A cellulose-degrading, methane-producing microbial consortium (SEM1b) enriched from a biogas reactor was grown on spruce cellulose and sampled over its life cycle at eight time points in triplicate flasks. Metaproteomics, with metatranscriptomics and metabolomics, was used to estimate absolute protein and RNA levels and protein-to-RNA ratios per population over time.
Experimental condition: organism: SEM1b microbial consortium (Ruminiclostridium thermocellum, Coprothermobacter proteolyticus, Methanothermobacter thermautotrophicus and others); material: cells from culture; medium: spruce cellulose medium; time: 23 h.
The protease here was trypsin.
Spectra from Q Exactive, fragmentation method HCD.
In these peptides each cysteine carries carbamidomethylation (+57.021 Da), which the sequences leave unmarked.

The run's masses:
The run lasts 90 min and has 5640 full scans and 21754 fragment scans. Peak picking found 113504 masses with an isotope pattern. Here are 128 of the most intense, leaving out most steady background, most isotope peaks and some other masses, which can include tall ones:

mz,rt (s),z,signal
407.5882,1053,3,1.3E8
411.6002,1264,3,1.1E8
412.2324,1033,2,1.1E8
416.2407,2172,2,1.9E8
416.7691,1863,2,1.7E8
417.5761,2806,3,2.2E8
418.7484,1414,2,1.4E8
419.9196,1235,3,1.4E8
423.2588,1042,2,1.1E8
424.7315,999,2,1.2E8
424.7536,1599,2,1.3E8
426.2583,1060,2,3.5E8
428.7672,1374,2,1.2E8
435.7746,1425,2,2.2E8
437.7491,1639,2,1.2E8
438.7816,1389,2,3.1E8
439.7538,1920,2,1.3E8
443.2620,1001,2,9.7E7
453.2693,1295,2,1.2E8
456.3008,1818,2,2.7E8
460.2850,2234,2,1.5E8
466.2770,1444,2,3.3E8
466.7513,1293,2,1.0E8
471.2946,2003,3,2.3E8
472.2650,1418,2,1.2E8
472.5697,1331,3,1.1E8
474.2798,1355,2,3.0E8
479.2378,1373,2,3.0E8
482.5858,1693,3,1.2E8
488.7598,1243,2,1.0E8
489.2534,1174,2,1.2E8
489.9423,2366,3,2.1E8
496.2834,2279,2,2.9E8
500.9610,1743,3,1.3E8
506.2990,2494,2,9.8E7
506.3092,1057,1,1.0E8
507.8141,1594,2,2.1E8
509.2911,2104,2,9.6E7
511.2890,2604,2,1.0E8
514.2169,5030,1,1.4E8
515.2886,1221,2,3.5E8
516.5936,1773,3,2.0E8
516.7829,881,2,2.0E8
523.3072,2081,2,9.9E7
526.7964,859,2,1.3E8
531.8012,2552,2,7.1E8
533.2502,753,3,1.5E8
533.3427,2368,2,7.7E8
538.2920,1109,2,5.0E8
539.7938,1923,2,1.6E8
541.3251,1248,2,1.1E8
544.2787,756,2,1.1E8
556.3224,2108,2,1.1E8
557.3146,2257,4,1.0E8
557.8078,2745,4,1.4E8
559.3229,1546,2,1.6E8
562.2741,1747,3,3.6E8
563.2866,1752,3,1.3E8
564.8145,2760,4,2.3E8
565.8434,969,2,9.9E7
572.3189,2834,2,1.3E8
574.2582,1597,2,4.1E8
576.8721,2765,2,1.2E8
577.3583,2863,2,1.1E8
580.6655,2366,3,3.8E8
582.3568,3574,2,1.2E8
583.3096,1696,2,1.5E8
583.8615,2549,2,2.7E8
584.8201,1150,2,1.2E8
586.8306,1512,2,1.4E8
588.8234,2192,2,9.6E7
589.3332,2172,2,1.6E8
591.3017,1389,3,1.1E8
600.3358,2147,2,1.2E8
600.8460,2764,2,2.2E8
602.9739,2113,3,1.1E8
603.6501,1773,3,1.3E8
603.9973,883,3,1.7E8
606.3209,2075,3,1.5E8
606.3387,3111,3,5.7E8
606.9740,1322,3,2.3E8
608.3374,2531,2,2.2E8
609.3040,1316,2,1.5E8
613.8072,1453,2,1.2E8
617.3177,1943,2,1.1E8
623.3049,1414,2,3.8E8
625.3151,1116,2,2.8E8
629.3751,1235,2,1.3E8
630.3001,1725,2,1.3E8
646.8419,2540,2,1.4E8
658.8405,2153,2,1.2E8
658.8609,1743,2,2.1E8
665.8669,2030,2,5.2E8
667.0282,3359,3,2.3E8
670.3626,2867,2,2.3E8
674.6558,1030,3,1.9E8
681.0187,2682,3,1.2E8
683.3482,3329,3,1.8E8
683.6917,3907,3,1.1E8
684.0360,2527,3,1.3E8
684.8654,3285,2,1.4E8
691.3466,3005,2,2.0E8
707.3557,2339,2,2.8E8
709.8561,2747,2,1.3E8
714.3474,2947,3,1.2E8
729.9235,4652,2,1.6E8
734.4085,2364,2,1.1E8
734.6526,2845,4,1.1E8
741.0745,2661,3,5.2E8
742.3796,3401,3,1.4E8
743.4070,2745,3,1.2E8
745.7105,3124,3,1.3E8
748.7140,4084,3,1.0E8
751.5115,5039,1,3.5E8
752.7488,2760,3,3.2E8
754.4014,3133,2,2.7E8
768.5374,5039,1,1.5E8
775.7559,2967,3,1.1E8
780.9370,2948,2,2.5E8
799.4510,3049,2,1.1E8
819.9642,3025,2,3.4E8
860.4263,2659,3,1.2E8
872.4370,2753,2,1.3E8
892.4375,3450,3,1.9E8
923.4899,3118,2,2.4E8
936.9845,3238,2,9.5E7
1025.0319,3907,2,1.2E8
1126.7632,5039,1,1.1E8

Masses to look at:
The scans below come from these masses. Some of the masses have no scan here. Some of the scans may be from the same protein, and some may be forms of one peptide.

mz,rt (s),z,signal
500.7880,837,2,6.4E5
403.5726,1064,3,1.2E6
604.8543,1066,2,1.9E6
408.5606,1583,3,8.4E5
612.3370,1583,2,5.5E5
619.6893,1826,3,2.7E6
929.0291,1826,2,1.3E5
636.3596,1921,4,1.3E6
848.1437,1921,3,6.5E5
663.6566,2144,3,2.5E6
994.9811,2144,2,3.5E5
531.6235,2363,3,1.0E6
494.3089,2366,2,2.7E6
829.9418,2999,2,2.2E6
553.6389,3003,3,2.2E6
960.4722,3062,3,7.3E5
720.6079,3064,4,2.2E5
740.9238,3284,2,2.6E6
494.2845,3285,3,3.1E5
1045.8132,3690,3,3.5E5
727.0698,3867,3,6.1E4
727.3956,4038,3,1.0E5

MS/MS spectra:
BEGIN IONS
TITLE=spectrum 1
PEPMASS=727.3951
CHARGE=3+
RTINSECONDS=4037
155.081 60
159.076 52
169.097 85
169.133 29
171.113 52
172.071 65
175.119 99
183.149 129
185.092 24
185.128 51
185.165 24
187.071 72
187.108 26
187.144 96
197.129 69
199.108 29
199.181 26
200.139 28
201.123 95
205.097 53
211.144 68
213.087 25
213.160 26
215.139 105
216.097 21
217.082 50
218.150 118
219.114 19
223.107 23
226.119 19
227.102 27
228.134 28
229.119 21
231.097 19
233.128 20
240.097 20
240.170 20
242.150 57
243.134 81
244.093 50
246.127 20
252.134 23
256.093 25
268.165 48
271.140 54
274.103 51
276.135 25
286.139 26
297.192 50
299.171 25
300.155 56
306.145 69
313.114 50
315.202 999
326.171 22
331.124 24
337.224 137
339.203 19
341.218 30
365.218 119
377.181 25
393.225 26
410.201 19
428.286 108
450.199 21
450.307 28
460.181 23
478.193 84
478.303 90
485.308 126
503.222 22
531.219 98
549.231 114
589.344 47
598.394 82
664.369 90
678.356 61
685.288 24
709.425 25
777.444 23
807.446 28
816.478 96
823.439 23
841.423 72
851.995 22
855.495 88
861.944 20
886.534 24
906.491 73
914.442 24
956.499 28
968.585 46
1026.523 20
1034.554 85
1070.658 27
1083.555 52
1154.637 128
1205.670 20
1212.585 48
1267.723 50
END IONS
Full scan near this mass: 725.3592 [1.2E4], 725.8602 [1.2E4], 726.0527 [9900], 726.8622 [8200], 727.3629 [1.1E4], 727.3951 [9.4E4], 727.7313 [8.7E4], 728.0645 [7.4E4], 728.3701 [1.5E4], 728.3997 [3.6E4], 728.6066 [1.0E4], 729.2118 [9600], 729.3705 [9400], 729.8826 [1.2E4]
Peptide: GDTGFAPGPILGELQ[Deamidated]QIGIPAK
Estimated confidence: 65%
Other candidates: GDTGFAPGPILGELQQ[Deamidated]IGIPAK, probability 35%
Localization is not certain.
Source protein: Large ribosomal subunit protein uL10 (rpl10, O27717, Methanothermobacter thermautotrophicus)
Labelled peaks (best match):
* 155.081 = int(PG)
* 159.076 = int(TG)
* 169.097 = int(AP)
* 171.113 = int(LG)
* 183.149 = int(PI-CO)
* 187.071 = int(GE)
* 200.139 = y(2)-H2O
* 201.123 = y(2)-NH3
* 205.097 = int(GF)
* 211.144 = int(PI)
* 215.139 = int(EL-CO)
* 217.082 = int(DT)
* 218.150 = y(2)
* 219.114 = int(FA)
* 226.119 = int(APG)
* 242.150 = int(QI)
* 243.134 = int(EL)
* 252.134 = int(PGP)
* 256.093 = b(3)-H2O
* 268.165 = int(GPI)
* 274.103 = b(3)
* 276.135 = int(GFA)
* 297.192 = y(3)-H2O
* 299.171 = int(QIG)
* 300.155 = int(LGE)
* 306.145 = int(TGF)
* 313.114 = b(4)-H2O
* 315.202 = y(3)
* 331.124 = b(4)
* 339.203 = int(GIPA)
* 365.218 = int(PGPI)
* 377.181 = int(TGFA)
* 428.286 = y(4)
* 450.199 = a(5)
* 460.181 = b(5)-H2O
* 478.193 = b(5)
* 478.303 = int(PGPIL)
* 485.308 = y(5)
* 531.219 = b(6)-H2O
* 549.231 = b(6)
* 598.394 = y(6)
* 685.288 = b(8)-H2O
* 709.425 = y(7)-NH3
* 816.478 = y(16)^2
* 851.995 = y(17)^2
* 855.495 = y(8)
* 968.585 = y(9)
* 1026.523 = b(11)
* 1083.555 = b(12)
* 1154.637 = y(11)
* 1212.585 = b(13)
* 1267.723 = y(12)

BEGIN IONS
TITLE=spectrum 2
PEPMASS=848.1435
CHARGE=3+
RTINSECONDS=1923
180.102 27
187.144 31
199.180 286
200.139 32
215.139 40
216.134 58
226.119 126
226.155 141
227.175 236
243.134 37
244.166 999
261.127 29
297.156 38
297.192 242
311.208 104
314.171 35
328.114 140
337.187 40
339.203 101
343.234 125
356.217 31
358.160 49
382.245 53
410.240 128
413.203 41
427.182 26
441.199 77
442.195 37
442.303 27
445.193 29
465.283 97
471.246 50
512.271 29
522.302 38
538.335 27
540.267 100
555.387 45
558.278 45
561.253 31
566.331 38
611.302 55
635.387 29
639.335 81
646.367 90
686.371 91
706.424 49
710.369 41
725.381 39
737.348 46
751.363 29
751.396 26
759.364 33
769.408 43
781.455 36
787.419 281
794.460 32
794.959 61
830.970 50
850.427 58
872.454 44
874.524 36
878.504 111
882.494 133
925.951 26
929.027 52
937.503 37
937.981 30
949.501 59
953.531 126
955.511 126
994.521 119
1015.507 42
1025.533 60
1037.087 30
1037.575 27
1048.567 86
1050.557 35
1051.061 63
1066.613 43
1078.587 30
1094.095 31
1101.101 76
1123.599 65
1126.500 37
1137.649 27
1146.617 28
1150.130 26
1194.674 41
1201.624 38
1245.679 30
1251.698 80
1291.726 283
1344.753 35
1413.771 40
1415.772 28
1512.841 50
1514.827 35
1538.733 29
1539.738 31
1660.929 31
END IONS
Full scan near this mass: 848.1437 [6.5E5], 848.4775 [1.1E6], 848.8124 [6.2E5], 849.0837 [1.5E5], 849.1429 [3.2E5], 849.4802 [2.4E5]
Peptide: ILEDSKTPAPAKPGAIAPDDIVVPK
Estimated confidence: 99%
Other candidates: none
Source protein: Large ribosomal subunit protein uL10 (rpl10, O27717, Methanothermobacter thermautotrophicus)
Labelled peaks:
* 199.180 = a(2)
* 200.139 = int(AK)
* 215.139 = int(LE-CO)
* 216.134 = int(SK)
* 226.119 = int(PGA)
* 226.155 = y(2)-H2O
* 227.175 = b(2)
* 243.134 = int(LE)
* 244.166 = y(2)
* 297.192 = int(PAK)
* 328.114 = int(PDD)
* 337.187 = int(PAPA)
* 339.203 = int(PGAI)
* 343.234 = y(3)
* 356.217 = b(3)
* 358.160 = int(LED)
* 410.240 = int(PGAIA)
* 441.199 = int(PDDI)
* 442.303 = y(4)
* 445.193 = int(LEDS)
* 465.283 = int(PAPAK)
* 471.246 = b(4)
* 522.302 = int(PAKPGA)
* 540.267 = b(5)-H2O
* 555.387 = y(5)
* 558.278 = b(5)
* 639.335 = int(PDDIVV)
* 646.367 = y(13)^2
* 686.371 = b(6)
* 769.408 = b(7)-H2O
* 787.419 = b(7)
* 794.460 = y(16)^2
* 794.959 = y(16)^2 isotope
* 830.970 = b(17)^2
* 878.504 = y(18)^2
* 882.494 = y(8)
* 929.027 = y(19)^2
* 937.503 = b(9)-H2O
* 953.531 = y(9)
* 955.511 = b(9)
* 994.521 = b(20)^2
* 1051.061 = b(21)^2
* 1066.613 = y(10)
* 1094.095 = y(22)^2
* 1123.599 = b(11)
* 1137.649 = y(11)
* 1150.130 = b(23)^2
* 1194.674 = y(12)
* 1251.698 = b(12)
* 1291.726 = y(13)
* 1660.929 = b(17)

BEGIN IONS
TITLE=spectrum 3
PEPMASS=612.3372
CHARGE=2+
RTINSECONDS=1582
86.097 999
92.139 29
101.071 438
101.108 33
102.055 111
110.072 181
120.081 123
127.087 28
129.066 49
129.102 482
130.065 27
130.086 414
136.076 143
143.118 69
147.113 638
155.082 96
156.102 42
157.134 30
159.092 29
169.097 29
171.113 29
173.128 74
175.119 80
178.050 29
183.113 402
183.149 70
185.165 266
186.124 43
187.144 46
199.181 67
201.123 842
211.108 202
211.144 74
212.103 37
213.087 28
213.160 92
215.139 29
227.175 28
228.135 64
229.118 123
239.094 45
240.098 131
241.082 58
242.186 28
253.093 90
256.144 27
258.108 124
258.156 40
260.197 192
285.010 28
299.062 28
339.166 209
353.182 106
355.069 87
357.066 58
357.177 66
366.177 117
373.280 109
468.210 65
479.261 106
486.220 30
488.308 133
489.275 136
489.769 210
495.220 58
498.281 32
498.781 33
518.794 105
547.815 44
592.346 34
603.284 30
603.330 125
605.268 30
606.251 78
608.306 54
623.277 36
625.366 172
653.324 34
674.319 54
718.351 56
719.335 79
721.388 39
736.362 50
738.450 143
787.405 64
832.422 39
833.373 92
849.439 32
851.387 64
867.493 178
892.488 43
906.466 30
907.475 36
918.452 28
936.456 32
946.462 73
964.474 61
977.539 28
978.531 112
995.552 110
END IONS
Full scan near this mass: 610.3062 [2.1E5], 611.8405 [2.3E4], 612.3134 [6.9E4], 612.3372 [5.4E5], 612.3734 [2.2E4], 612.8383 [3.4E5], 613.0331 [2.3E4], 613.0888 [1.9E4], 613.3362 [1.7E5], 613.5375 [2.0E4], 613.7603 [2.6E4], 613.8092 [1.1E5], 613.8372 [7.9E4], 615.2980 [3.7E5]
Peptide: EVQELHDLIK
Estimated confidence: 99%
Other candidates: none
Source protein: Large ribosomal subunit protein uL10 (rpl10, O27717, Methanothermobacter thermautotrophicus)
Labelled peaks:
* 86.097 = immonium L/I
* 101.071 = immonium Q
* 101.108 = immonium K
* 102.055 = a(1)
* 110.072 = immonium H
* 129.102 = y(1)-H2O
* 130.086 = y(1)-NH3
* 147.113 = y(1)
* 199.181 = int(LI-CO)
* 201.123 = a(2)
* 211.108 = b(2)-H2O
* 227.175 = int(LI)
* 228.135 = int(VQ)
* 229.118 = b(2)
* 240.098 = int(QE-H2O)
* 242.186 = y(2)-H2O
* 253.093 = int(HD)
* 258.108 = int(QE)
* 260.197 = y(2)
* 339.166 = b(3)-H2O
* 357.177 = b(3)
* 366.177 = int(LHD)
* 373.280 = y(3)
* 468.210 = b(4)-H2O
* 479.261 = int(LHDL)
* 486.220 = b(4)
* 488.308 = y(4)
* 489.275 = y(8)-H2O^2
* 489.769 = y(8)-NH3^2
* 495.220 = int(ELHD)
* 498.281 = y(8)^2
* 498.781 = y(8)^2 isotope
* 547.815 = y(9)^2
* 603.330 = precursor-H2O^2
* 625.366 = y(5)
* 718.351 = b(6)-H2O
* 719.335 = b(6)-NH3
* 736.362 = b(6)
* 738.450 = y(6)
* 833.373 = b(7)-H2O
* 851.387 = b(7)
* 867.493 = y(7)
* 946.462 = b(8)-H2O
* 964.474 = b(8)
* 977.539 = y(8)-H2O
* 978.531 = y(8)-NH3
* 995.552 = y(8)

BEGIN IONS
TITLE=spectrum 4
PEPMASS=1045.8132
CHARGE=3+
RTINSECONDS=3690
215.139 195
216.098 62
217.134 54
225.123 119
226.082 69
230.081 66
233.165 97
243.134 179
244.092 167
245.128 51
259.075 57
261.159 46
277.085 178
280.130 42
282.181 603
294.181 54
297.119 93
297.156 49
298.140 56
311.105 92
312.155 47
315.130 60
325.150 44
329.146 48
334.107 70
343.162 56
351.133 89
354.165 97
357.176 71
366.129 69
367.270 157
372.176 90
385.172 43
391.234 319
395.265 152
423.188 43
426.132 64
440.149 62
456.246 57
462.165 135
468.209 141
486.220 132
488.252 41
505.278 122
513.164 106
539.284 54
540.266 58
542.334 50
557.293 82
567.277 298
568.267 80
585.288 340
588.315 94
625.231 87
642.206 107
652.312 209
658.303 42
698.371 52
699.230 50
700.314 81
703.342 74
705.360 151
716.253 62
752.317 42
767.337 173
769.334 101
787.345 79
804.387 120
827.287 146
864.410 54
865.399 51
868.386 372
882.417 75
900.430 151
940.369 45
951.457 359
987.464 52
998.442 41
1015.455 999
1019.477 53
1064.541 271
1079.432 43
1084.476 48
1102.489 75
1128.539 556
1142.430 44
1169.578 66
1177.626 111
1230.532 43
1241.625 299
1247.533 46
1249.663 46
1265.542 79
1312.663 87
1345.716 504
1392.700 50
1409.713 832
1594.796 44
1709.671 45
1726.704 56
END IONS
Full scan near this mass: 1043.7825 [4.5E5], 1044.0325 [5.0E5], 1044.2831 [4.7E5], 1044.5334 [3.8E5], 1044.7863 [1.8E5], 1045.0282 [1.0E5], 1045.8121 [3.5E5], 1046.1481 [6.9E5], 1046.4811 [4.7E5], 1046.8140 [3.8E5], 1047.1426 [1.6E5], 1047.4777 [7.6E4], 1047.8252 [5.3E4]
Peptide: ELENVDSLSDYM[Oxidation]EGQPALIFTDM[Oxidation]NPFK
Estimated confidence: 99%
Other candidates: none
Source protein: Large ribosomal subunit protein uL10 (rpl10, O27717, Methanothermobacter thermautotrophicus)
Labelled peaks:
* 215.139 = a(2)
* 216.098 = int(EN-CO)
* 217.134 = int(PF-CO)
* 225.123 = b(2)-H2O
* 226.082 = int(EN-H2O)
* 233.165 = int(IF-CO)
* 243.134 = b(2)
* 244.092 = int(EN)
* 245.128 = int(PF)
* 259.075 = int(M[Oxidation]E-H2O)
* 261.159 = int(IF)
* 277.085 = int(M[Oxidation]E)
* 282.181 = int(PAL)
* 294.181 = y(2)
* 297.119 = int(EGQ-H2O)
* 297.156 = int(QPA)
* 311.105 = int(YM[Oxidation])
* 315.130 = int(EGQ)
* 325.150 = int(ENV-H2O)
* 329.146 = int(NVD)
* 334.107 = int(M[Oxidation]EG)
* 343.162 = int(ENV)
* 354.165 = b(3)-H2O
* 357.176 = int(LEN)
* 366.129 = int(SDY)
* 372.176 = b(3)
* 391.234 = y(3)
* 395.265 = int(PALI)
* 426.132 = int(DYM[Oxidation])
* 440.149 = int(YM[Oxidation]E)
* 456.246 = int(LENV)
* 462.165 = int(M[Oxidation]EGQ)
* 468.209 = b(4)-H2O
* 486.220 = b(4)
* 488.252 = y(4)-NH3
* 505.278 = y(4)
* 513.164 = int(SDYM[Oxidation])
* 542.334 = int(PALIF)
* 557.293 = a(5)
* 567.277 = b(5)-H2O
* 568.267 = b(5)-NH3
* 585.288 = b(5)
* 588.315 = y(5)-CH4SO
* 652.312 = y(5)
* 700.314 = b(6)
* 703.342 = y(6)-CH4SO
* 705.360 = y(12)^2
* 767.337 = y(6)
* 769.334 = b(7)-H2O
* 787.345 = b(7)
* 804.387 = y(7)-CH4SO
* 868.386 = y(7)
* 882.417 = b(8)-H2O
* 900.430 = b(8)
* 951.457 = y(8)-CH4SO
* 987.464 = b(9)
* 1015.455 = y(8)
* 1064.541 = y(9)-CH4SO
* 1084.476 = b(10)-H2O
* 1102.489 = b(10)
* 1128.539 = y(9)
* 1177.626 = y(10)-CH4SO
* 1241.625 = y(10)
* 1247.533 = b(11)-H2O
* 1265.542 = b(11)
* 1312.663 = y(11)
* 1345.716 = y(12)-CH4SO
* 1409.713 = y(12)
* 1594.796 = y(14)
* 1709.671 = b(15)-NH3
* 1726.704 = b(15)

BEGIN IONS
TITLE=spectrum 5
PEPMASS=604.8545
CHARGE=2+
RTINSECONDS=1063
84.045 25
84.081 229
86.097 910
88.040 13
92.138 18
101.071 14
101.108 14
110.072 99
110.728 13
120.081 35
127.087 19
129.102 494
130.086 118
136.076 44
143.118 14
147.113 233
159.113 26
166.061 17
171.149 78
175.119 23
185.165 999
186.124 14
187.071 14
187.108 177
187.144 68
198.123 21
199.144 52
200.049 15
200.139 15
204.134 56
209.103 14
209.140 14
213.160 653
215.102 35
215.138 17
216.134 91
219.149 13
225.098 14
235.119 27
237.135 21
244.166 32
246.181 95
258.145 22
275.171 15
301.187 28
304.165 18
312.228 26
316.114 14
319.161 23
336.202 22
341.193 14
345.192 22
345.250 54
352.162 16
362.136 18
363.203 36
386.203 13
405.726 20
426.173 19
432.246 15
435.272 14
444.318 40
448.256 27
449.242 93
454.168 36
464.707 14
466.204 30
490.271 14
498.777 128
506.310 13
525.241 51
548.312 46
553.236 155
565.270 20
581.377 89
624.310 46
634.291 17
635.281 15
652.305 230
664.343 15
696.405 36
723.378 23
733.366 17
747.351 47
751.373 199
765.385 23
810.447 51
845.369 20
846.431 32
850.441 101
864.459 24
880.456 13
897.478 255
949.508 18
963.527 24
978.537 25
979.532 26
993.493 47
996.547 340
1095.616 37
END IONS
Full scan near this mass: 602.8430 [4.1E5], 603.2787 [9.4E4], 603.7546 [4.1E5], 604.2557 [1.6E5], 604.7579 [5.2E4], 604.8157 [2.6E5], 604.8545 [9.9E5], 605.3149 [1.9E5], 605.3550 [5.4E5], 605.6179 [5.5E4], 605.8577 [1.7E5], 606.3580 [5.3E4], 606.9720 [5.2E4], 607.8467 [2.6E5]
Peptide: IVVSNDHVVVK
Estimated confidence: 99%
Other candidates: none
Source protein: Large ribosomal subunit protein uL10 (rpl10, O27717, Methanothermobacter thermautotrophicus)
Labelled peaks:
* 84.081 = immonium K-NH3
* 86.097 = immonium L/I
* 88.040 = immonium D
* 101.108 = immonium K
* 110.072 = immonium H
* 129.102 = y(1)-H2O
* 130.086 = y(1)-NH3
* 147.113 = y(1)
* 159.113 = int(VS-CO)
* 171.149 = int(VV-CO)
* 185.165 = a(2)
* 187.108 = int(VS)
* 199.144 = int(VV)
* 209.140 = int(HV-CO)
* 213.160 = b(2)
* 237.135 = int(HV)
* 246.181 = y(2)
* 312.228 = b(3)
* 336.202 = int(HVV)
* 345.250 = y(3)
* 352.162 = int(DHV)
* 405.726 = y(7)^2
* 435.272 = int(HVVV)
* 444.318 = y(4)
* 449.242 = y(8)^2
* 454.168 = int(SNDH)
* 466.204 = int(NDHV)
* 498.777 = y(9)^2
* 548.312 = y(10)^2
* 581.377 = y(5)
* 696.405 = y(6)
* 765.385 = b(7)
* 810.447 = y(7)
* 864.459 = b(8)
* 880.456 = y(8)-NH3
* 897.478 = y(8)
* 963.527 = b(9)
* 978.537 = y(9)-H2O
* 979.532 = y(9)-H2O isotope
* 996.547 = y(9)
* 1095.616 = y(10)

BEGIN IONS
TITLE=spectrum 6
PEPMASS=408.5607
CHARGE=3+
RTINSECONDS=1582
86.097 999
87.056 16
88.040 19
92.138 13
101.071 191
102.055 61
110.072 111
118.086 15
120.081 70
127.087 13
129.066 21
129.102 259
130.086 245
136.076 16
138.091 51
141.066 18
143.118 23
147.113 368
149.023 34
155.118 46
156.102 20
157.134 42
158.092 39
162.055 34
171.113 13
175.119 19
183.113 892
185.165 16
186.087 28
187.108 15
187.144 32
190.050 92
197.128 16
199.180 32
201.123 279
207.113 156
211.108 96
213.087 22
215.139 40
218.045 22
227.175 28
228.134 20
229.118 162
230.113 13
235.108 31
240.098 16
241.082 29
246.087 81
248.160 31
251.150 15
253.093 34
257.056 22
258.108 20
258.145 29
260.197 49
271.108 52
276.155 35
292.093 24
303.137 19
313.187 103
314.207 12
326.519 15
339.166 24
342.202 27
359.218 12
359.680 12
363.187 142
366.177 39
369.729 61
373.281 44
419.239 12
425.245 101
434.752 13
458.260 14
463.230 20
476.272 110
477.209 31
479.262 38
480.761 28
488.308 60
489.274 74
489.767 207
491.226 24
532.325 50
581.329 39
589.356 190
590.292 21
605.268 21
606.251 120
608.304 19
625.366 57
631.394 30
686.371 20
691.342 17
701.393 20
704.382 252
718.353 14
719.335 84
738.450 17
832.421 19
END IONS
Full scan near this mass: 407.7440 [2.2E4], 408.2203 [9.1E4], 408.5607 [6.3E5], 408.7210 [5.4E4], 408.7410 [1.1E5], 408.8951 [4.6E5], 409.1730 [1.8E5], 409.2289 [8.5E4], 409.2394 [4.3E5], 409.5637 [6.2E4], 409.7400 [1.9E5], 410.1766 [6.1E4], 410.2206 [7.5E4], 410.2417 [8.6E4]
The same neutral mass as scan 3, in a different charge state and at about the same time. Shared peaks include that scan's b(2), y(1), y(2), y(3), y(4), y(5) and y(6).
Peptide: EVQELHDLIK
Estimated confidence: 99%
Other candidates: none
Source protein: Large ribosomal subunit protein uL10 (rpl10, O27717, Methanothermobacter thermautotrophicus)
Labelled peaks:
* 86.097 = immonium L/I
* 88.040 = immonium D
* 101.071 = immonium Q
* 102.055 = a(1)
* 110.072 = immonium H
* 129.102 = y(1)-H2O
* 130.086 = y(1)-NH3
* 147.113 = y(1)
* 187.144 = y(3)^2
* 199.180 = int(LI-CO)
* 201.123 = a(2)
* 211.108 = b(2)-H2O
* 227.175 = int(LI)
* 228.134 = int(VQ)
* 229.118 = b(2)
* 230.113 = int(QE-CO)
* 240.098 = int(QE-H2O)
* 251.150 = int(LH)
* 253.093 = int(HD)
* 258.108 = int(QE)
* 260.197 = y(2)
* 313.187 = y(5)^2
* 339.166 = b(3)-H2O
* 342.202 = int(DLI)
* 359.680 = b(6)-H2O^2
* 366.177 = int(LHD)
* 369.729 = y(6)^2
* 373.281 = y(3)
* 425.245 = y(7)-H2O^2
* 479.262 = int(LHDL)
* 488.308 = y(4)
* 489.274 = y(8)-H2O^2
* 489.767 = y(8)-NH3^2
* 625.366 = y(5)
* 718.353 = b(6)-H2O
* 719.335 = b(6)-NH3
* 738.450 = y(6)

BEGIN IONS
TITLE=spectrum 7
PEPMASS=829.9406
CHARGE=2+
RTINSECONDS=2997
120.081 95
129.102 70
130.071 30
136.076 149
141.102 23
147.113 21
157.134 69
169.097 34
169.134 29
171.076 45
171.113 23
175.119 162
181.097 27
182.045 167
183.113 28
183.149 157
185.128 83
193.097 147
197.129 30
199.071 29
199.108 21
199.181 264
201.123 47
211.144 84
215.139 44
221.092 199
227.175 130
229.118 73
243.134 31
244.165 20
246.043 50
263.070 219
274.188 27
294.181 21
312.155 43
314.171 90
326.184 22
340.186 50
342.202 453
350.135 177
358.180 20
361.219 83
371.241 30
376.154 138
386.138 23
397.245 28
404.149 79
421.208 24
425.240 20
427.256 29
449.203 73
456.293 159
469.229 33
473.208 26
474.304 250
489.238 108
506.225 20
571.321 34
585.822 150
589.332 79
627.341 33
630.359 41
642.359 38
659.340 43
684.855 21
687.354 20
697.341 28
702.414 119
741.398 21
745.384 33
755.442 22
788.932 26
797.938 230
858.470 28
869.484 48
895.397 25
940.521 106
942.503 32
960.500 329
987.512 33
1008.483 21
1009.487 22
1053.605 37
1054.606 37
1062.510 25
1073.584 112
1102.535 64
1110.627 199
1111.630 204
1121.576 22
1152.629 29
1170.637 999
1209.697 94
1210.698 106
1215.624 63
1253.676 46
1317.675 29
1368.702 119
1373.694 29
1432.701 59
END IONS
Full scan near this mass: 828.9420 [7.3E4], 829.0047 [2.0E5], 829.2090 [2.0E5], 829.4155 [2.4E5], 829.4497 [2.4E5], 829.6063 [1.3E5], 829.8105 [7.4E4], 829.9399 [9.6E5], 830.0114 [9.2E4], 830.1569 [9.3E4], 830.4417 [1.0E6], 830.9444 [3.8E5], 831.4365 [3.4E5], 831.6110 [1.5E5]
Peptide: GYEVVGIANLADIPAR picked at isotope +1
Estimated confidence: 75%
Other candidates: none
Source protein: Large ribosomal subunit protein uL10 (rpl10, O27717, Methanothermobacter thermautotrophicus), if the peptide is right
Labelled peaks:
* 136.076 = immonium Y
* 175.119 = y(1)
* 193.097 = a(2)
* 221.092 = b(2)
* 326.184 = y(3)-NH3
* 350.135 = b(3)
* 421.208 = a(4)
* 449.203 = b(4)
* 456.293 = y(4)
* 571.321 = y(5)
* 642.359 = y(6)
* 755.442 = y(7)
* 869.484 = y(8)
* 940.521 = y(9)
* 1053.605 = y(10)
* 1054.606 = y(10) isotope
* 1110.627 = y(11)
* 1111.630 = y(11) isotope
* 1209.697 = y(12)
* 1210.698 = y(12) isotope

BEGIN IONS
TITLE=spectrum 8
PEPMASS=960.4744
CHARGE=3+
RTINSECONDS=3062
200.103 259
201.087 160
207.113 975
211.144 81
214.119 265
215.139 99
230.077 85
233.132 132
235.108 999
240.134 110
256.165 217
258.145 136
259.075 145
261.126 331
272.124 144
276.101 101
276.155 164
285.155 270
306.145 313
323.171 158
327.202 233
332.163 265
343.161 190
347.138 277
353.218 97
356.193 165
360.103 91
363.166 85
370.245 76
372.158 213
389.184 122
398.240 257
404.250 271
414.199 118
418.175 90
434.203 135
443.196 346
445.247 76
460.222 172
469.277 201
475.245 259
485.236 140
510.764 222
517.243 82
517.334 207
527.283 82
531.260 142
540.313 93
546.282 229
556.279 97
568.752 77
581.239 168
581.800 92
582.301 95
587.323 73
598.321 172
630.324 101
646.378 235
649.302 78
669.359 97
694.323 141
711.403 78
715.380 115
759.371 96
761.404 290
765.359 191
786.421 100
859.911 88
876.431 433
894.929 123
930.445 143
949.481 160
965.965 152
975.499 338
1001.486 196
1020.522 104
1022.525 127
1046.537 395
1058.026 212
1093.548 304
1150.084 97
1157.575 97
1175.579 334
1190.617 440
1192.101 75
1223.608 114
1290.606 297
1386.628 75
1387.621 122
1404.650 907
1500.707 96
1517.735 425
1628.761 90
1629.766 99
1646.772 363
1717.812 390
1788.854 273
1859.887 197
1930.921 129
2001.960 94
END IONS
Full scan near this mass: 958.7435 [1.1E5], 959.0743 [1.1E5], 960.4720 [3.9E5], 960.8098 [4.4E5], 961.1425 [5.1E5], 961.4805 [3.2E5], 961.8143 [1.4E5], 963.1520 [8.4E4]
Peptide: AYAQM[Oxidation]LALAAAAAEINDEAVDDELKEK
Estimated confidence: 99%
Other candidates: none
Source protein: Large ribosomal subunit protein uL10 (rpl10, O27717, Methanothermobacter thermautotrophicus)
Labelled peaks:
* 200.103 = int(AQ)
* 201.087 = int(AE)
* 207.113 = a(2)
* 214.119 = int(AAA)
* 230.077 = int(ND)
* 233.132 = int(M[Oxidation]L-CO)
* 235.108 = b(2)
* 256.165 = int(ALA)
* 258.145 = y(2)-H2O
* 261.126 = int(M[Oxidation]L)
* 272.124 = int(AAE)
* 276.101 = int(QM[Oxidation])
* 276.155 = y(2)
* 285.155 = int(AAAA)
* 306.145 = b(3)
* 327.202 = int(ALAA)
* 332.163 = int(M[Oxidation]LA)
* 343.161 = int(IND)
* 347.138 = int(AQM[Oxidation])
* 360.103 = int(DDE)
* 363.166 = int(YAQ)
* 389.184 = int(QM[Oxidation]L)
* 404.250 = y(3)
* 434.203 = b(4)
* 445.247 = int(M[Oxidation]LAL)
* 460.222 = int(AQM[Oxidation]L)
* 517.243 = b(5)-CH4SO
* 517.334 = y(4)
* 581.239 = b(5)
* 630.324 = b(6)-CH4SO
* 646.378 = y(5)
* 694.323 = b(6)
* 759.371 = y(13)^2
* 761.404 = y(6)
* 765.359 = b(7)
* 876.431 = y(7)
* 894.929 = y(16)^2
* 930.445 = y(17)^2
* 949.481 = b(9)
* 965.965 = y(18)^2
* 975.499 = y(8)
* 1001.486 = y(19)^2
* 1020.522 = b(10)
* 1046.537 = y(9)
* 1058.026 = y(20)^2
* 1093.548 = y(21)^2
* 1150.084 = y(22)^2
* 1157.575 = y(10)-H2O
* 1175.579 = y(10)
* 1223.608 = y(23)^2
* 1290.606 = y(11)
* 1386.628 = y(12)-H2O
* 1387.621 = y(12)-NH3
* 1404.650 = y(12)
* 1500.707 = y(13)-NH3
* 1517.735 = y(13)
* 1628.761 = y(14)-H2O
* 1629.766 = y(14)-H2O isotope
* 1646.772 = y(14)
* 1717.812 = y(15)
* 1788.854 = y(16)
* 1859.887 = y(17)
* 1930.921 = y(18)
* 2001.960 = y(19)

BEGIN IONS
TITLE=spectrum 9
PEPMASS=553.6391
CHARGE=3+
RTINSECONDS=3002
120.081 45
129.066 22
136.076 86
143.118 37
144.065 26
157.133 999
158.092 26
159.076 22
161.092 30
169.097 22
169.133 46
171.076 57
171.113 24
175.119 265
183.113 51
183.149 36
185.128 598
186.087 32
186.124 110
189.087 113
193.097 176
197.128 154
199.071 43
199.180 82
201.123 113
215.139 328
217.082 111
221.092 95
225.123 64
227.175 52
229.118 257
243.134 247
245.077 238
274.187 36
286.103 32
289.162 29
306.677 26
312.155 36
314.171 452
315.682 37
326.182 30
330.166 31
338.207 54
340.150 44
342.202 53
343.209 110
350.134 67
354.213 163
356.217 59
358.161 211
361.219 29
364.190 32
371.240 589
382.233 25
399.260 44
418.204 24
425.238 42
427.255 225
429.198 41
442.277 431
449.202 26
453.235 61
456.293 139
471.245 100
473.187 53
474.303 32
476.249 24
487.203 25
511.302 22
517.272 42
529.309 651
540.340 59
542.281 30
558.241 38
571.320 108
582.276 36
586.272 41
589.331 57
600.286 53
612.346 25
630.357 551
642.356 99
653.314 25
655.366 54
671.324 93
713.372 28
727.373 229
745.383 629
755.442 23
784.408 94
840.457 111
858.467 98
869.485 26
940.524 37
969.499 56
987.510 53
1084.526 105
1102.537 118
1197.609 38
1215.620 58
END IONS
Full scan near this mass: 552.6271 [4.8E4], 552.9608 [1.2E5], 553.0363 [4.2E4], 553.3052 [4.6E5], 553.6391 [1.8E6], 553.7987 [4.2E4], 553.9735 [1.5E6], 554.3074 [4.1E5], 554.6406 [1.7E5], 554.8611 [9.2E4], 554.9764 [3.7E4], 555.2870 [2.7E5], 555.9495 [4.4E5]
Peptide: GYEVVGIANLADIPAR picked at isotope +1
Estimated confidence: 90%
Other candidates: none
Source protein: Large ribosomal subunit protein uL10 (rpl10, O27717, Methanothermobacter thermautotrophicus)
Labelled peaks:
* 136.076 = immonium Y
* 158.092 = y(1)-NH3
* 175.119 = y(1)
* 193.097 = a(2)
* 221.092 = b(2)
* 326.182 = y(3)-NH3
* 343.209 = y(3)
* 350.134 = b(3)
* 449.202 = b(4)
* 456.293 = y(4)
* 571.320 = y(5)
* 642.356 = y(6)
* 755.442 = y(7)
* 869.485 = y(8)
* 940.524 = y(9)

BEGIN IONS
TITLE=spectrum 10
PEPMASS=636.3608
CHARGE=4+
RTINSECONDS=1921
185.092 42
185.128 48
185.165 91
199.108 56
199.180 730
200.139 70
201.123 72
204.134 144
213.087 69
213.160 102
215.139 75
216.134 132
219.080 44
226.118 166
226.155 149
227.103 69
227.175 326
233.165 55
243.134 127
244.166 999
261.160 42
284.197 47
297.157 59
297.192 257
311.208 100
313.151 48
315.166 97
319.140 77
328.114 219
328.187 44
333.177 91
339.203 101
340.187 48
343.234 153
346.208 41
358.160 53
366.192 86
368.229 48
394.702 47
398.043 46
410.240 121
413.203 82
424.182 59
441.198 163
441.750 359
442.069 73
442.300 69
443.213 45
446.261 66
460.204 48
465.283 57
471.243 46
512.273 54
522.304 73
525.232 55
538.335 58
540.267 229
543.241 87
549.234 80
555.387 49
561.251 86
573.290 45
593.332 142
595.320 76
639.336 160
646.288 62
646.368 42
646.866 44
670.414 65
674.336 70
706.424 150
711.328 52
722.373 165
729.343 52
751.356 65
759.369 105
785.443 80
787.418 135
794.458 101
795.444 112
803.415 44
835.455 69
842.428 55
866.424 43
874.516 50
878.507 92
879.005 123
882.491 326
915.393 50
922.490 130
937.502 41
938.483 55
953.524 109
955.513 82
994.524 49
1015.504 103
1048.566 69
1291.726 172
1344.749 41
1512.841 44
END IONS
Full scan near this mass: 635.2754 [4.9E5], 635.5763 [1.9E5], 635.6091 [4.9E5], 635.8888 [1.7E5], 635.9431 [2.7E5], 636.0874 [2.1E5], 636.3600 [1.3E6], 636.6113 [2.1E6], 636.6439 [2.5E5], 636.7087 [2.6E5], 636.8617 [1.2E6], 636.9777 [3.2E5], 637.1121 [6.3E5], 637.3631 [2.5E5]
The same neutral mass as scan 2, at another charge and at about the same time. Shared peaks include that scan's y(4), y(5), y(8), y(9), y(13), y(13)^2, y(16)^2 and y(18)^2.
Peptide: ILEDSKTPAPAKPGAIAPDDIVVPK
Estimated confidence: 99%
Other candidates: none
Source protein: Large ribosomal subunit protein uL10 (rpl10, O27717, Methanothermobacter thermautotrophicus)
Labelled peaks:
* 185.092 = int(PD-CO)
* 185.128 = int(AI)
* 185.165 = int(IV-CO)
* 199.108 = int(TP)
* 199.180 = a(2)
* 200.139 = int(AK)
* 213.087 = int(PD)
* 213.160 = int(IV)
* 215.139 = int(LE-CO)
* 216.134 = int(SK)
* 226.118 = int(PGA)
* 226.155 = y(2)-H2O
* 227.175 = b(2)
* 243.134 = int(LE)
* 244.166 = y(2)
* 297.192 = int(PAK)
* 328.114 = int(PDD)
* 328.187 = int(DIV)
* 339.203 = int(PGAI)
* 343.234 = y(3)
* 358.160 = int(LED)
* 368.229 = int(APAK)
* 410.240 = int(PGAIA)
* 441.198 = int(PDDI)
* 441.750 = y(8)^2
* 442.300 = y(4)
* 443.213 = int(DDIV)
* 460.204 = int(EDSK)
* 465.283 = int(PAPAK)
* 471.243 = b(4)
* 522.304 = int(PAKPGA)
* 540.267 = b(5)-H2O
* 555.387 = y(5)
* 639.336 = int(PDDIVV)
* 646.368 = y(13)^2
* 646.866 = y(13)^2 isotope
* 670.414 = y(6)
* 785.443 = y(7)
* 787.418 = b(7)
* 794.458 = y(16)^2
* 795.444 = b(16)^2
* 878.507 = y(18)^2
* 879.005 = y(18)^2 isotope
* 882.491 = y(8)
* 937.502 = b(9)-H2O
* 938.483 = b(9)-NH3
* 953.524 = y(9)
* 955.513 = b(9)
* 994.524 = b(20)^2
* 1291.726 = y(13)

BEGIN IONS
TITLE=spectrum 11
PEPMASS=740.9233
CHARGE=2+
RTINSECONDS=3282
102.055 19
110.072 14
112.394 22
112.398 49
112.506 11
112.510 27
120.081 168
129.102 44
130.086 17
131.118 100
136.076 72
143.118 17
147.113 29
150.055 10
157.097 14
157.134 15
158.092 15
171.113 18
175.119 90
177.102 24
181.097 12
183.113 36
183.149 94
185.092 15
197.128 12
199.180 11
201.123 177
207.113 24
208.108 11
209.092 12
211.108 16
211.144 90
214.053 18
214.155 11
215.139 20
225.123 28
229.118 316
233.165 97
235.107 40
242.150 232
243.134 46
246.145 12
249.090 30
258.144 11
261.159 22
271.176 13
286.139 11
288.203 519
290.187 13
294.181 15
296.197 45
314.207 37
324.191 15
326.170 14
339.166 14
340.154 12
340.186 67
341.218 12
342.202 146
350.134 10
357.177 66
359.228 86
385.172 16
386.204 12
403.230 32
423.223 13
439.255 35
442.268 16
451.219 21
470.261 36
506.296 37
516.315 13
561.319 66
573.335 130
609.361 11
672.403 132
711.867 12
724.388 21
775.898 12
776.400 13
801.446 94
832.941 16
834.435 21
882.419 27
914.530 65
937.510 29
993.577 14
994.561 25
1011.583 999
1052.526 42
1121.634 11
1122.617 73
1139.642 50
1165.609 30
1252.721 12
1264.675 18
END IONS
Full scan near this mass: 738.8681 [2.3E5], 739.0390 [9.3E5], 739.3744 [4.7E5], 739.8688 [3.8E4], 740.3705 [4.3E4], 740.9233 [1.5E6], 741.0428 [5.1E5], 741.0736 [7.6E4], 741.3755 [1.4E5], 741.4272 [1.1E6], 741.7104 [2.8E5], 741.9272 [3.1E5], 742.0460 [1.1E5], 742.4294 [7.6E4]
Peptide: LDIQPLEVGIDLR
Estimated confidence: 99%
Other candidates: none
Source protein: Large ribosomal subunit protein uL10 (rpl10, O27717, Methanothermobacter thermautotrophicus)
Labelled peaks:
* 102.055 = immonium E
* 129.102 = int(VG-CO)
* 143.118 = int(GI-CO)
* 157.097 = int(VG)
* 158.092 = y(1)-NH3
* 171.113 = int(GI)
* 175.119 = y(1)
* 183.149 = int(PL-CO)
* 201.123 = a(2)
* 211.108 = b(2)-H2O
* 211.144 = int(PL)
* 214.155 = int(IQ-CO)
* 215.139 = int(LE-CO)
* 225.123 = int(LE-H2O)
* 229.118 = b(2)
* 242.150 = int(IQ)
* 243.134 = int(LE)
* 271.176 = y(2)-NH3
* 286.139 = int(EVG)
* 288.203 = y(2)
* 314.207 = a(3)
* 324.191 = b(3)-H2O
* 340.186 = int(PLE)
* 342.202 = b(3)
* 357.177 = int(DIQ)
* 386.204 = y(3)-NH3
* 403.230 = y(3)
* 439.255 = int(PLEV)
* 442.268 = a(4)
* 470.261 = b(4)
* 506.296 = y(9)^2
* 516.315 = y(4)
* 561.319 = y(10)-H2O^2
* 573.335 = y(5)
* 609.361 = int(PLEVGI)
* 672.403 = y(6)
* 801.446 = y(7)
* 914.530 = y(8)
* 993.577 = y(9)-H2O
* 994.561 = y(9)-NH3
* 1011.583 = y(9)
* 1121.634 = y(10)-H2O
* 1122.617 = y(10)-NH3
* 1139.642 = y(10)
* 1252.721 = y(11)
Probably co-isolated: FITM[Oxidation]FSDVVLGISKDEFEK, charge 3, m/z 741.04; its peaks: y(1) 147.113, b(2) 261.159, y(3) 423.223, y(7) 882.419, y(9) 1052.526, y(10) 1165.609, y(11) 1264.675

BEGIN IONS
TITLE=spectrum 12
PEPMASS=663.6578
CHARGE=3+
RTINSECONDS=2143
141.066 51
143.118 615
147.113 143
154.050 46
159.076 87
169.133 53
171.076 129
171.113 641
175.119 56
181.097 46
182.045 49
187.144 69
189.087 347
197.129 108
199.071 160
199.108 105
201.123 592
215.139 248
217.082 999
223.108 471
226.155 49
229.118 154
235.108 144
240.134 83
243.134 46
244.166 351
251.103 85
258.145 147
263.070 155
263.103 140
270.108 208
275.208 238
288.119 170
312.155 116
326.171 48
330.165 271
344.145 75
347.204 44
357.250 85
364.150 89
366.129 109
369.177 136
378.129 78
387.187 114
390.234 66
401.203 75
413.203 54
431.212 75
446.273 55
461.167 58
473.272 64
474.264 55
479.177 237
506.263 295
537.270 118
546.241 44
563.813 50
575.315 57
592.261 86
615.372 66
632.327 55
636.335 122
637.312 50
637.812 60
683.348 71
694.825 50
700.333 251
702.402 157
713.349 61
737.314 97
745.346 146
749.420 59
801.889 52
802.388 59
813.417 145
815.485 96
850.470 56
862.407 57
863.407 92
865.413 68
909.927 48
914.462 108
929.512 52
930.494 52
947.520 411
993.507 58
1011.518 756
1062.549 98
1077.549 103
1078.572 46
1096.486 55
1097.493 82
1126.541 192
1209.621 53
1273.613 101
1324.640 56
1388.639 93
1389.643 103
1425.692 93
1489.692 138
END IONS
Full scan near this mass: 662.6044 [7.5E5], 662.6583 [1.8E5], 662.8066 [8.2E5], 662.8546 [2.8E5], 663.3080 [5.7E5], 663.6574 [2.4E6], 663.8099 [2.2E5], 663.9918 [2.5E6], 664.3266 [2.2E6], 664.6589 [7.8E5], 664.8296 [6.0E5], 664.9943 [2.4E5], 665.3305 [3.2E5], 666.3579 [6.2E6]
Peptide: VASEITDFDPTLYM[Oxidation]DKK
Estimated confidence: 99%
Other candidates: none
Source protein: 3-oxoacyl-[acyl-carrier-protein] synthase 2 (fabF, L7VRH8, Thermoclostridium stercorarium)
Labelled peaks:
* 143.118 = a(2)
* 147.113 = y(1)
* 171.113 = b(2)
* 240.134 = b(3)-H2O
* 258.145 = b(3)
* 270.108 = int(ASE-H2O)
* 275.208 = y(2)
* 288.119 = int(ASE)
* 312.155 = int(SEI-H2O)
* 330.165 = int(SEI)
* 364.150 = int(TDF)
* 369.177 = b(4)-H2O
* 378.129 = int(DFD)
* 387.187 = b(4)
* 390.234 = y(3)
* 401.203 = int(ASEI)
* 431.212 = int(SEIT)
* 473.272 = y(4)-CH4SO
* 474.264 = y(8)-CH4SO^2
* 479.177 = int(TDFD)
* 506.263 = y(8)^2
* 537.270 = y(4)
* 636.335 = y(5)-CH4SO
* 637.312 = y(10)^2
* 637.812 = y(10)^2 isotope
* 694.825 = y(11)^2
* 700.333 = y(5)
* 713.349 = y(12)-CH4SO^2
* 737.314 = int(PTLYM[Oxidation]D)
* 745.346 = y(12)^2
* 749.420 = y(6)-CH4SO
* 801.889 = y(13)^2
* 802.388 = y(13)^2 isotope
* 813.417 = y(6)
* 850.470 = y(7)-CH4SO
* 863.407 = b(8)
* 909.927 = y(15)^2
* 914.462 = y(7)
* 947.520 = y(8)-CH4SO
* 993.507 = y(8)-H2O
* 1011.518 = y(8)
* 1062.549 = y(9)-CH4SO
* 1126.541 = y(9)
* 1209.621 = y(10)-CH4SO
* 1273.613 = y(10)
* 1324.640 = y(11)-CH4SO
* 1388.639 = y(11)
* 1389.643 = y(11) isotope
* 1425.692 = y(12)-CH4SO
* 1489.692 = y(12)

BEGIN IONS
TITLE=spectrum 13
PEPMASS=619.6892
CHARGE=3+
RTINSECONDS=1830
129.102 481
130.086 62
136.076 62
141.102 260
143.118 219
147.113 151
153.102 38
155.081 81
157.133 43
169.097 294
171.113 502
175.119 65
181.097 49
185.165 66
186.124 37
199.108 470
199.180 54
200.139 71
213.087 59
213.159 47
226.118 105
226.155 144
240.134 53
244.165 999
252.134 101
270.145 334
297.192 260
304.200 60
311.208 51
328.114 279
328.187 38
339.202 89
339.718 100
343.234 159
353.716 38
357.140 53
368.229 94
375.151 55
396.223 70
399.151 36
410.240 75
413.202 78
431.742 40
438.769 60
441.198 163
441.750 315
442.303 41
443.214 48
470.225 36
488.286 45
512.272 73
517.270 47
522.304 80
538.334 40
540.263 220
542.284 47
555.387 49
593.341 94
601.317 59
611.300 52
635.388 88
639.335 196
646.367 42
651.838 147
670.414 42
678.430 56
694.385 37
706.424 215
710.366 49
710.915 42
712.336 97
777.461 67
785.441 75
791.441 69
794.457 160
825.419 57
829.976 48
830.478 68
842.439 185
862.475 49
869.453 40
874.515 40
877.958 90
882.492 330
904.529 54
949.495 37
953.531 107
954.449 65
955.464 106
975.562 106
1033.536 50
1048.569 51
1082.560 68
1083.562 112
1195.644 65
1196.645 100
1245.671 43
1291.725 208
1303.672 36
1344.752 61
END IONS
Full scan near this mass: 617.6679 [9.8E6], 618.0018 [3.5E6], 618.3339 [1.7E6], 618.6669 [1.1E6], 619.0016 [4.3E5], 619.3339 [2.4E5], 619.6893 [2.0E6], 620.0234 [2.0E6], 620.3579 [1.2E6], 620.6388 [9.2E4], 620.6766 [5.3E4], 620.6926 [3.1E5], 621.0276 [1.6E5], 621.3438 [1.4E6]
Relative to scan 2, the neutral mass is about 685.36 Da lighter. Recurring here: that scan's y(3), y(4), y(5), y(8), y(9), y(13), y(13)^2 and y(16)^2. Shifted by that mass, divided by the ion's charge: that scan's b(9) to 270.145 (b(3) here), b(17) to 975.562 (b(11) here), b(17)^2 to 488.286 (b(11)^2 here), b(20)^2 to 651.838 (b(14)^2 here).
Peptide: TPAPAKPGAIAPDDIVVPK
Estimated confidence: 99%
Other candidates: none
Source protein: Large ribosomal subunit protein uL10 (rpl10, O27717, Methanothermobacter thermautotrophicus)
Labelled peaks:
* 129.102 = y(1)-H2O
* 130.086 = y(1)-NH3
* 141.102 = int(PA-CO)
* 147.113 = y(1)
* 155.081 = int(PG)
* 169.097 = int(PA)
* 171.113 = a(2)
* 181.097 = b(2)-H2O
* 185.165 = int(IV-CO)
* 199.108 = b(2)
* 200.139 = int(AK)
* 213.087 = int(PD)
* 213.159 = int(IV)
* 226.118 = int(PGA)
* 226.155 = y(2)-H2O
* 240.134 = int(APA)
* 244.165 = y(2)
* 252.134 = b(3)-H2O
* 270.145 = b(3)
* 297.192 = int(PAK)
* 328.114 = int(PDD)
* 328.187 = int(DIV)
* 339.202 = int(PGAI)
* 343.234 = y(3)
* 368.229 = int(APAK)
* 396.223 = b(9)^2
* 399.151 = int(APDD)
* 410.240 = int(PGAIA)
* 441.198 = int(PDDI)
* 441.750 = y(8)^2
* 442.303 = y(4)
* 443.214 = int(DDIV)
* 488.286 = b(11)^2
* 522.304 = int(PAKPGA)
* 540.263 = int(PDDIV)
* 555.387 = y(5)
* 639.335 = int(PDDIVV)
* 646.367 = y(13)^2
* 651.838 = b(14)^2
* 670.414 = y(6)
* 785.441 = y(7)
* 791.441 = b(9)
* 794.457 = y(16)^2
* 829.976 = y(17)^2
* 830.478 = y(17)^2 isotope
* 882.492 = y(8)
* 904.529 = b(10)
* 953.531 = y(9)
* 975.562 = b(11)
* 1291.725 = y(13)

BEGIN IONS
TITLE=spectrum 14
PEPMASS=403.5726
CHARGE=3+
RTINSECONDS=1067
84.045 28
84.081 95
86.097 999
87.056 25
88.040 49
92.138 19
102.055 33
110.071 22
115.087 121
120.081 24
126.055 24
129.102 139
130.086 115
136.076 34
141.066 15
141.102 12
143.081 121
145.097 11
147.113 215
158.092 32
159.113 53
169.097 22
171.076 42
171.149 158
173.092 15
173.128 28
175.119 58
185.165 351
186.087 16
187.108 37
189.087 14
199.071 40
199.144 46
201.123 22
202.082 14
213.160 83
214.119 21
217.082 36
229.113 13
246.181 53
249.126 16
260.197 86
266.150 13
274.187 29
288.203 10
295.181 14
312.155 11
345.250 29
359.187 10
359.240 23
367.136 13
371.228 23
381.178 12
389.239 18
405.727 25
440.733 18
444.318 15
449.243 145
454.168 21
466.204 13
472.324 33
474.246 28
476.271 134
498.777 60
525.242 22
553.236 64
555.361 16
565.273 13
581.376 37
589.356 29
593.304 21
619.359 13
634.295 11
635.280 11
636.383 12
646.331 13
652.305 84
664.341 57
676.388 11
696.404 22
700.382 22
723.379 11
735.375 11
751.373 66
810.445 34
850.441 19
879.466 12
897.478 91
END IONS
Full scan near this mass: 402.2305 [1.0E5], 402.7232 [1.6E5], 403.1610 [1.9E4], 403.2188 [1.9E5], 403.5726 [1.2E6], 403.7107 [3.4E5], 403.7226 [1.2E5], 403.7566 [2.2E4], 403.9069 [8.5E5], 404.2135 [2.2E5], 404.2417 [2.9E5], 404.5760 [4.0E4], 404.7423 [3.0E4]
The same neutral mass as scan 5, in a different charge state and at about the same time. The peaks in common include that scan's y(4), y(5), y(6), y(7), y(7)^2, y(8), y(8)^2 and y(9)^2.
Peptide: IVVSNDHVVVK
Estimated confidence: 99%
Other candidates: none
Source protein: Large ribosomal subunit protein uL10 (rpl10, O27717, Methanothermobacter thermautotrophicus)
Labelled peaks:
* 84.081 = immonium K-NH3
* 86.097 = immonium L/I
* 87.056 = immonium N
* 88.040 = immonium D
* 110.071 = immonium H
* 129.102 = y(1)-H2O
* 130.086 = y(1)-NH3
* 147.113 = y(1)
* 159.113 = int(VS-CO)
* 169.097 = int(VS-H2O)
* 171.149 = int(VV-CO)
* 173.128 = y(3)^2
* 185.165 = a(2)
* 187.108 = int(VS)
* 199.144 = int(VV)
* 202.082 = int(SN)
* 213.160 = b(2)
* 246.181 = y(2)
* 345.250 = y(3)
* 367.136 = int(NDH)
* 405.727 = y(7)^2
* 440.733 = y(8)-NH3^2
* 444.318 = y(4)
* 449.243 = y(8)^2
* 454.168 = int(SNDH)
* 466.204 = int(NDHV)
* 498.777 = y(9)^2
* 581.376 = y(5)
* 696.404 = y(6)
* 810.445 = y(7)
* 879.466 = y(8)-H2O
* 897.478 = y(8)

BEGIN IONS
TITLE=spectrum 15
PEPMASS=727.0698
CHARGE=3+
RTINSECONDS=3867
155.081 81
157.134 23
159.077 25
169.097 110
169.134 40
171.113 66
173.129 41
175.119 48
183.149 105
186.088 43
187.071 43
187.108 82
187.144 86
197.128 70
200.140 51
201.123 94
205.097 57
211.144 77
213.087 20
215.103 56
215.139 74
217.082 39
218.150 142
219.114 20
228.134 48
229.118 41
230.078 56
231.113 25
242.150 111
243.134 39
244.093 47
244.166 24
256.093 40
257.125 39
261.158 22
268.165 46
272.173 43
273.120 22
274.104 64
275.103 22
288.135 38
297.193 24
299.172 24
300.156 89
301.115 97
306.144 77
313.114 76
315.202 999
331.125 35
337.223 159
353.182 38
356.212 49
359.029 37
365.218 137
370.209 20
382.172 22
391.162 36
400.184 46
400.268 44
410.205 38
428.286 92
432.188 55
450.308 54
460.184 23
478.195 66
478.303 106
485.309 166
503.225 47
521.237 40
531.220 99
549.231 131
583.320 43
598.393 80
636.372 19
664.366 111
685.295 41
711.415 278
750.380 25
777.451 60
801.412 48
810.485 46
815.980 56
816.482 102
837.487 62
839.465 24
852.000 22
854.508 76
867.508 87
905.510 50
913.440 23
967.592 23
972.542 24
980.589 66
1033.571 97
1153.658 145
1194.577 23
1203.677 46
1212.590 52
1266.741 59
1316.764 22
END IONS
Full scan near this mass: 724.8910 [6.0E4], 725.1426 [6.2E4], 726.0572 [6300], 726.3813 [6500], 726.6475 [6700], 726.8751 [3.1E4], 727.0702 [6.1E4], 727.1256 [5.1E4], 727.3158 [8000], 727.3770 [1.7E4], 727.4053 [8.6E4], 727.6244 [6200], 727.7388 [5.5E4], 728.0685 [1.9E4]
Peptide: GDTGFAPGPILGELQQIGIPAK
Estimated confidence: 90%
Other candidates: none
Source protein: Large ribosomal subunit protein uL10 (rpl10, O27717, Methanothermobacter thermautotrophicus)
Labelled peaks:
* 200.140 = y(2)-H2O
* 201.123 = y(2)-NH3
* 218.150 = y(2)
* 256.093 = b(3)-H2O
* 268.165 = int(GPI)
* 274.104 = b(3)
* 288.135 = int(TGF-H2O)
* 297.193 = y(3)-H2O
* 299.172 = int(QIG)
* 300.156 = int(LGE)
* 306.144 = int(TGF)
* 313.114 = b(4)-H2O
* 315.202 = y(3)
* 331.125 = b(4)
* 365.218 = int(PGPI)
* 370.209 = int(LQQ)
* 428.286 = y(4)
* 460.184 = b(5)-H2O
* 478.195 = b(5)
* 478.303 = int(PGPIL)
* 485.309 = y(5)
* 521.237 = a(6)
* 531.220 = b(6)-H2O
* 549.231 = b(6)
* 598.393 = y(6)
* 685.295 = b(8)-H2O
* 815.980 = y(16)^2
* 816.482 = y(16)^2 isotope
* 837.487 = y(8)-NH3
* 854.508 = y(8)
* 913.440 = b(10)
* 967.592 = y(9)
* 1153.658 = y(11)
* 1194.577 = b(13)-H2O
* 1212.590 = b(13)
* 1266.741 = y(12)

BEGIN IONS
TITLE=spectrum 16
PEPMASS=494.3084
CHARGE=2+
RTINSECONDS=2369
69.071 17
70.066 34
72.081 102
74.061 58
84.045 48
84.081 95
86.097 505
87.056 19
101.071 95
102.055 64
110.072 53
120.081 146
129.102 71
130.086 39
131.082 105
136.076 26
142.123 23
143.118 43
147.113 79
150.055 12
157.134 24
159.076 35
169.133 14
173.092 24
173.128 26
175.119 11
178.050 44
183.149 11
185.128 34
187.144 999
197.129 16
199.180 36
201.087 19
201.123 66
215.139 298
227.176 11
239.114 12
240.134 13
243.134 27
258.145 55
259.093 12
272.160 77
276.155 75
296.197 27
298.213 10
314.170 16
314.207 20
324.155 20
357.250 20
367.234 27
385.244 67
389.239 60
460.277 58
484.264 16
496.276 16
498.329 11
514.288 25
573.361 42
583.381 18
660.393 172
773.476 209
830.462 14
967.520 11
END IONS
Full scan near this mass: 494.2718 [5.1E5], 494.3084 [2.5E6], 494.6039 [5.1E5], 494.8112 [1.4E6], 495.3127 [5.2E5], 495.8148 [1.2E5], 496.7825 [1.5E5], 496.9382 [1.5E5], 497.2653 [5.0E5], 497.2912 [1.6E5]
Peptide: TLISLALEK
Estimated confidence: 99%
Other candidates: none
Source protein: Large ribosomal subunit protein uL10 (rpl10, O27717, Methanothermobacter thermautotrophicus)
Labelled peaks:
* 74.061 = a(1)
* 84.045 = immonium E-H2O
* 84.081 = immonium K-NH3
* 86.097 = immonium L/I
* 102.055 = immonium E
* 129.102 = y(1)-H2O
* 130.086 = y(1)-NH3
* 147.113 = y(1)
* 157.134 = int(LA-CO)
* 173.128 = int(IS-CO)
* 185.128 = int(LA)
* 187.144 = a(2)
* 197.129 = b(2)-H2O
* 199.180 = int(LI-CO)
* 201.123 = int(IS)
* 215.139 = b(2)
* 227.176 = int(LI)
* 243.134 = int(LE)
* 258.145 = y(2)-H2O
* 272.160 = int(SLA)
* 276.155 = y(2)
* 296.197 = int(LIS-H2O)
* 298.213 = int(LAL)
* 314.170 = int(ALE)
* 314.207 = int(LIS)
* 385.244 = int(ISLA)
* 389.239 = y(3)
* 460.277 = y(4)
* 573.361 = y(5)
* 660.393 = y(6)
* 773.476 = y(7)

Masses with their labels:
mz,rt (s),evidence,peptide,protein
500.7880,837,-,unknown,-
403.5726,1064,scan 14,IVVSNDHVVVK,rpl10
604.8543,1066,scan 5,IVVSNDHVVVK,rpl10
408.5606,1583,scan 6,EVQELHDLIK,rpl10
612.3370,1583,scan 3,EVQELHDLIK,rpl10
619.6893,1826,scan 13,TPAPAKPGAIAPDDIVVPK,rpl10
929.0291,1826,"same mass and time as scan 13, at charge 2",TPAPAKPGAIAPDDIVVPK,rpl10
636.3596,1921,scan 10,ILEDSKTPAPAKPGAIAPDDIVVPK,rpl10
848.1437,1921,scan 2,ILEDSKTPAPAKPGAIAPDDIVVPK,rpl10
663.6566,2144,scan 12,VASEITDFDPTLYM[Oxidation]DKK,fabF
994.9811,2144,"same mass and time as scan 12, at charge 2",VASEITDFDPTLYM[Oxidation]DKK,fabF
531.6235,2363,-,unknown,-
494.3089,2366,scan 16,TLISLALEK,rpl10
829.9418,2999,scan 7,GYEVVGIANLADIPAR picked at isotope +1 (uncertain),"rpl10, if the peptide is right"
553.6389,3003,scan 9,GYEVVGIANLADIPAR picked at isotope +1,rpl10
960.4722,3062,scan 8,AYAQM[Oxidation]LALAAAAAEINDEAVDDELKEK,rpl10
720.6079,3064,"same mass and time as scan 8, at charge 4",AYAQM[Oxidation]LALAAAAAEINDEAVDDELKEK,rpl10
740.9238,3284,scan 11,LDIQPLEVGIDLR,rpl10
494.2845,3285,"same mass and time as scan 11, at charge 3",LDIQPLEVGIDLR,rpl10
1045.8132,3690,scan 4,ELENVDSLSDYM[Oxidation]EGQPALIFTDM[Oxidation]NPFK,rpl10
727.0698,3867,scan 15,GDTGFAPGPILGELQQIGIPAK,rpl10
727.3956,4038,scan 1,GDTGFAPGPILGELQ[Deamidated]QIGIPAK (site uncertain),rpl10

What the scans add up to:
- Scans 1, 2, 3, 4, 5, 6, 8, 9, 10, 11, 13, 14, 15 and 16: 10 peptides of Large ribosomal subunit protein uL10 (rpl10, O27717, Methanothermobacter thermautotrophicus). These scans cover residues 11-36, 57-65, 69-95, 99-145, 151-161, 177-189 and 269-295 of its 336 residues. Scan 7 may belong here too.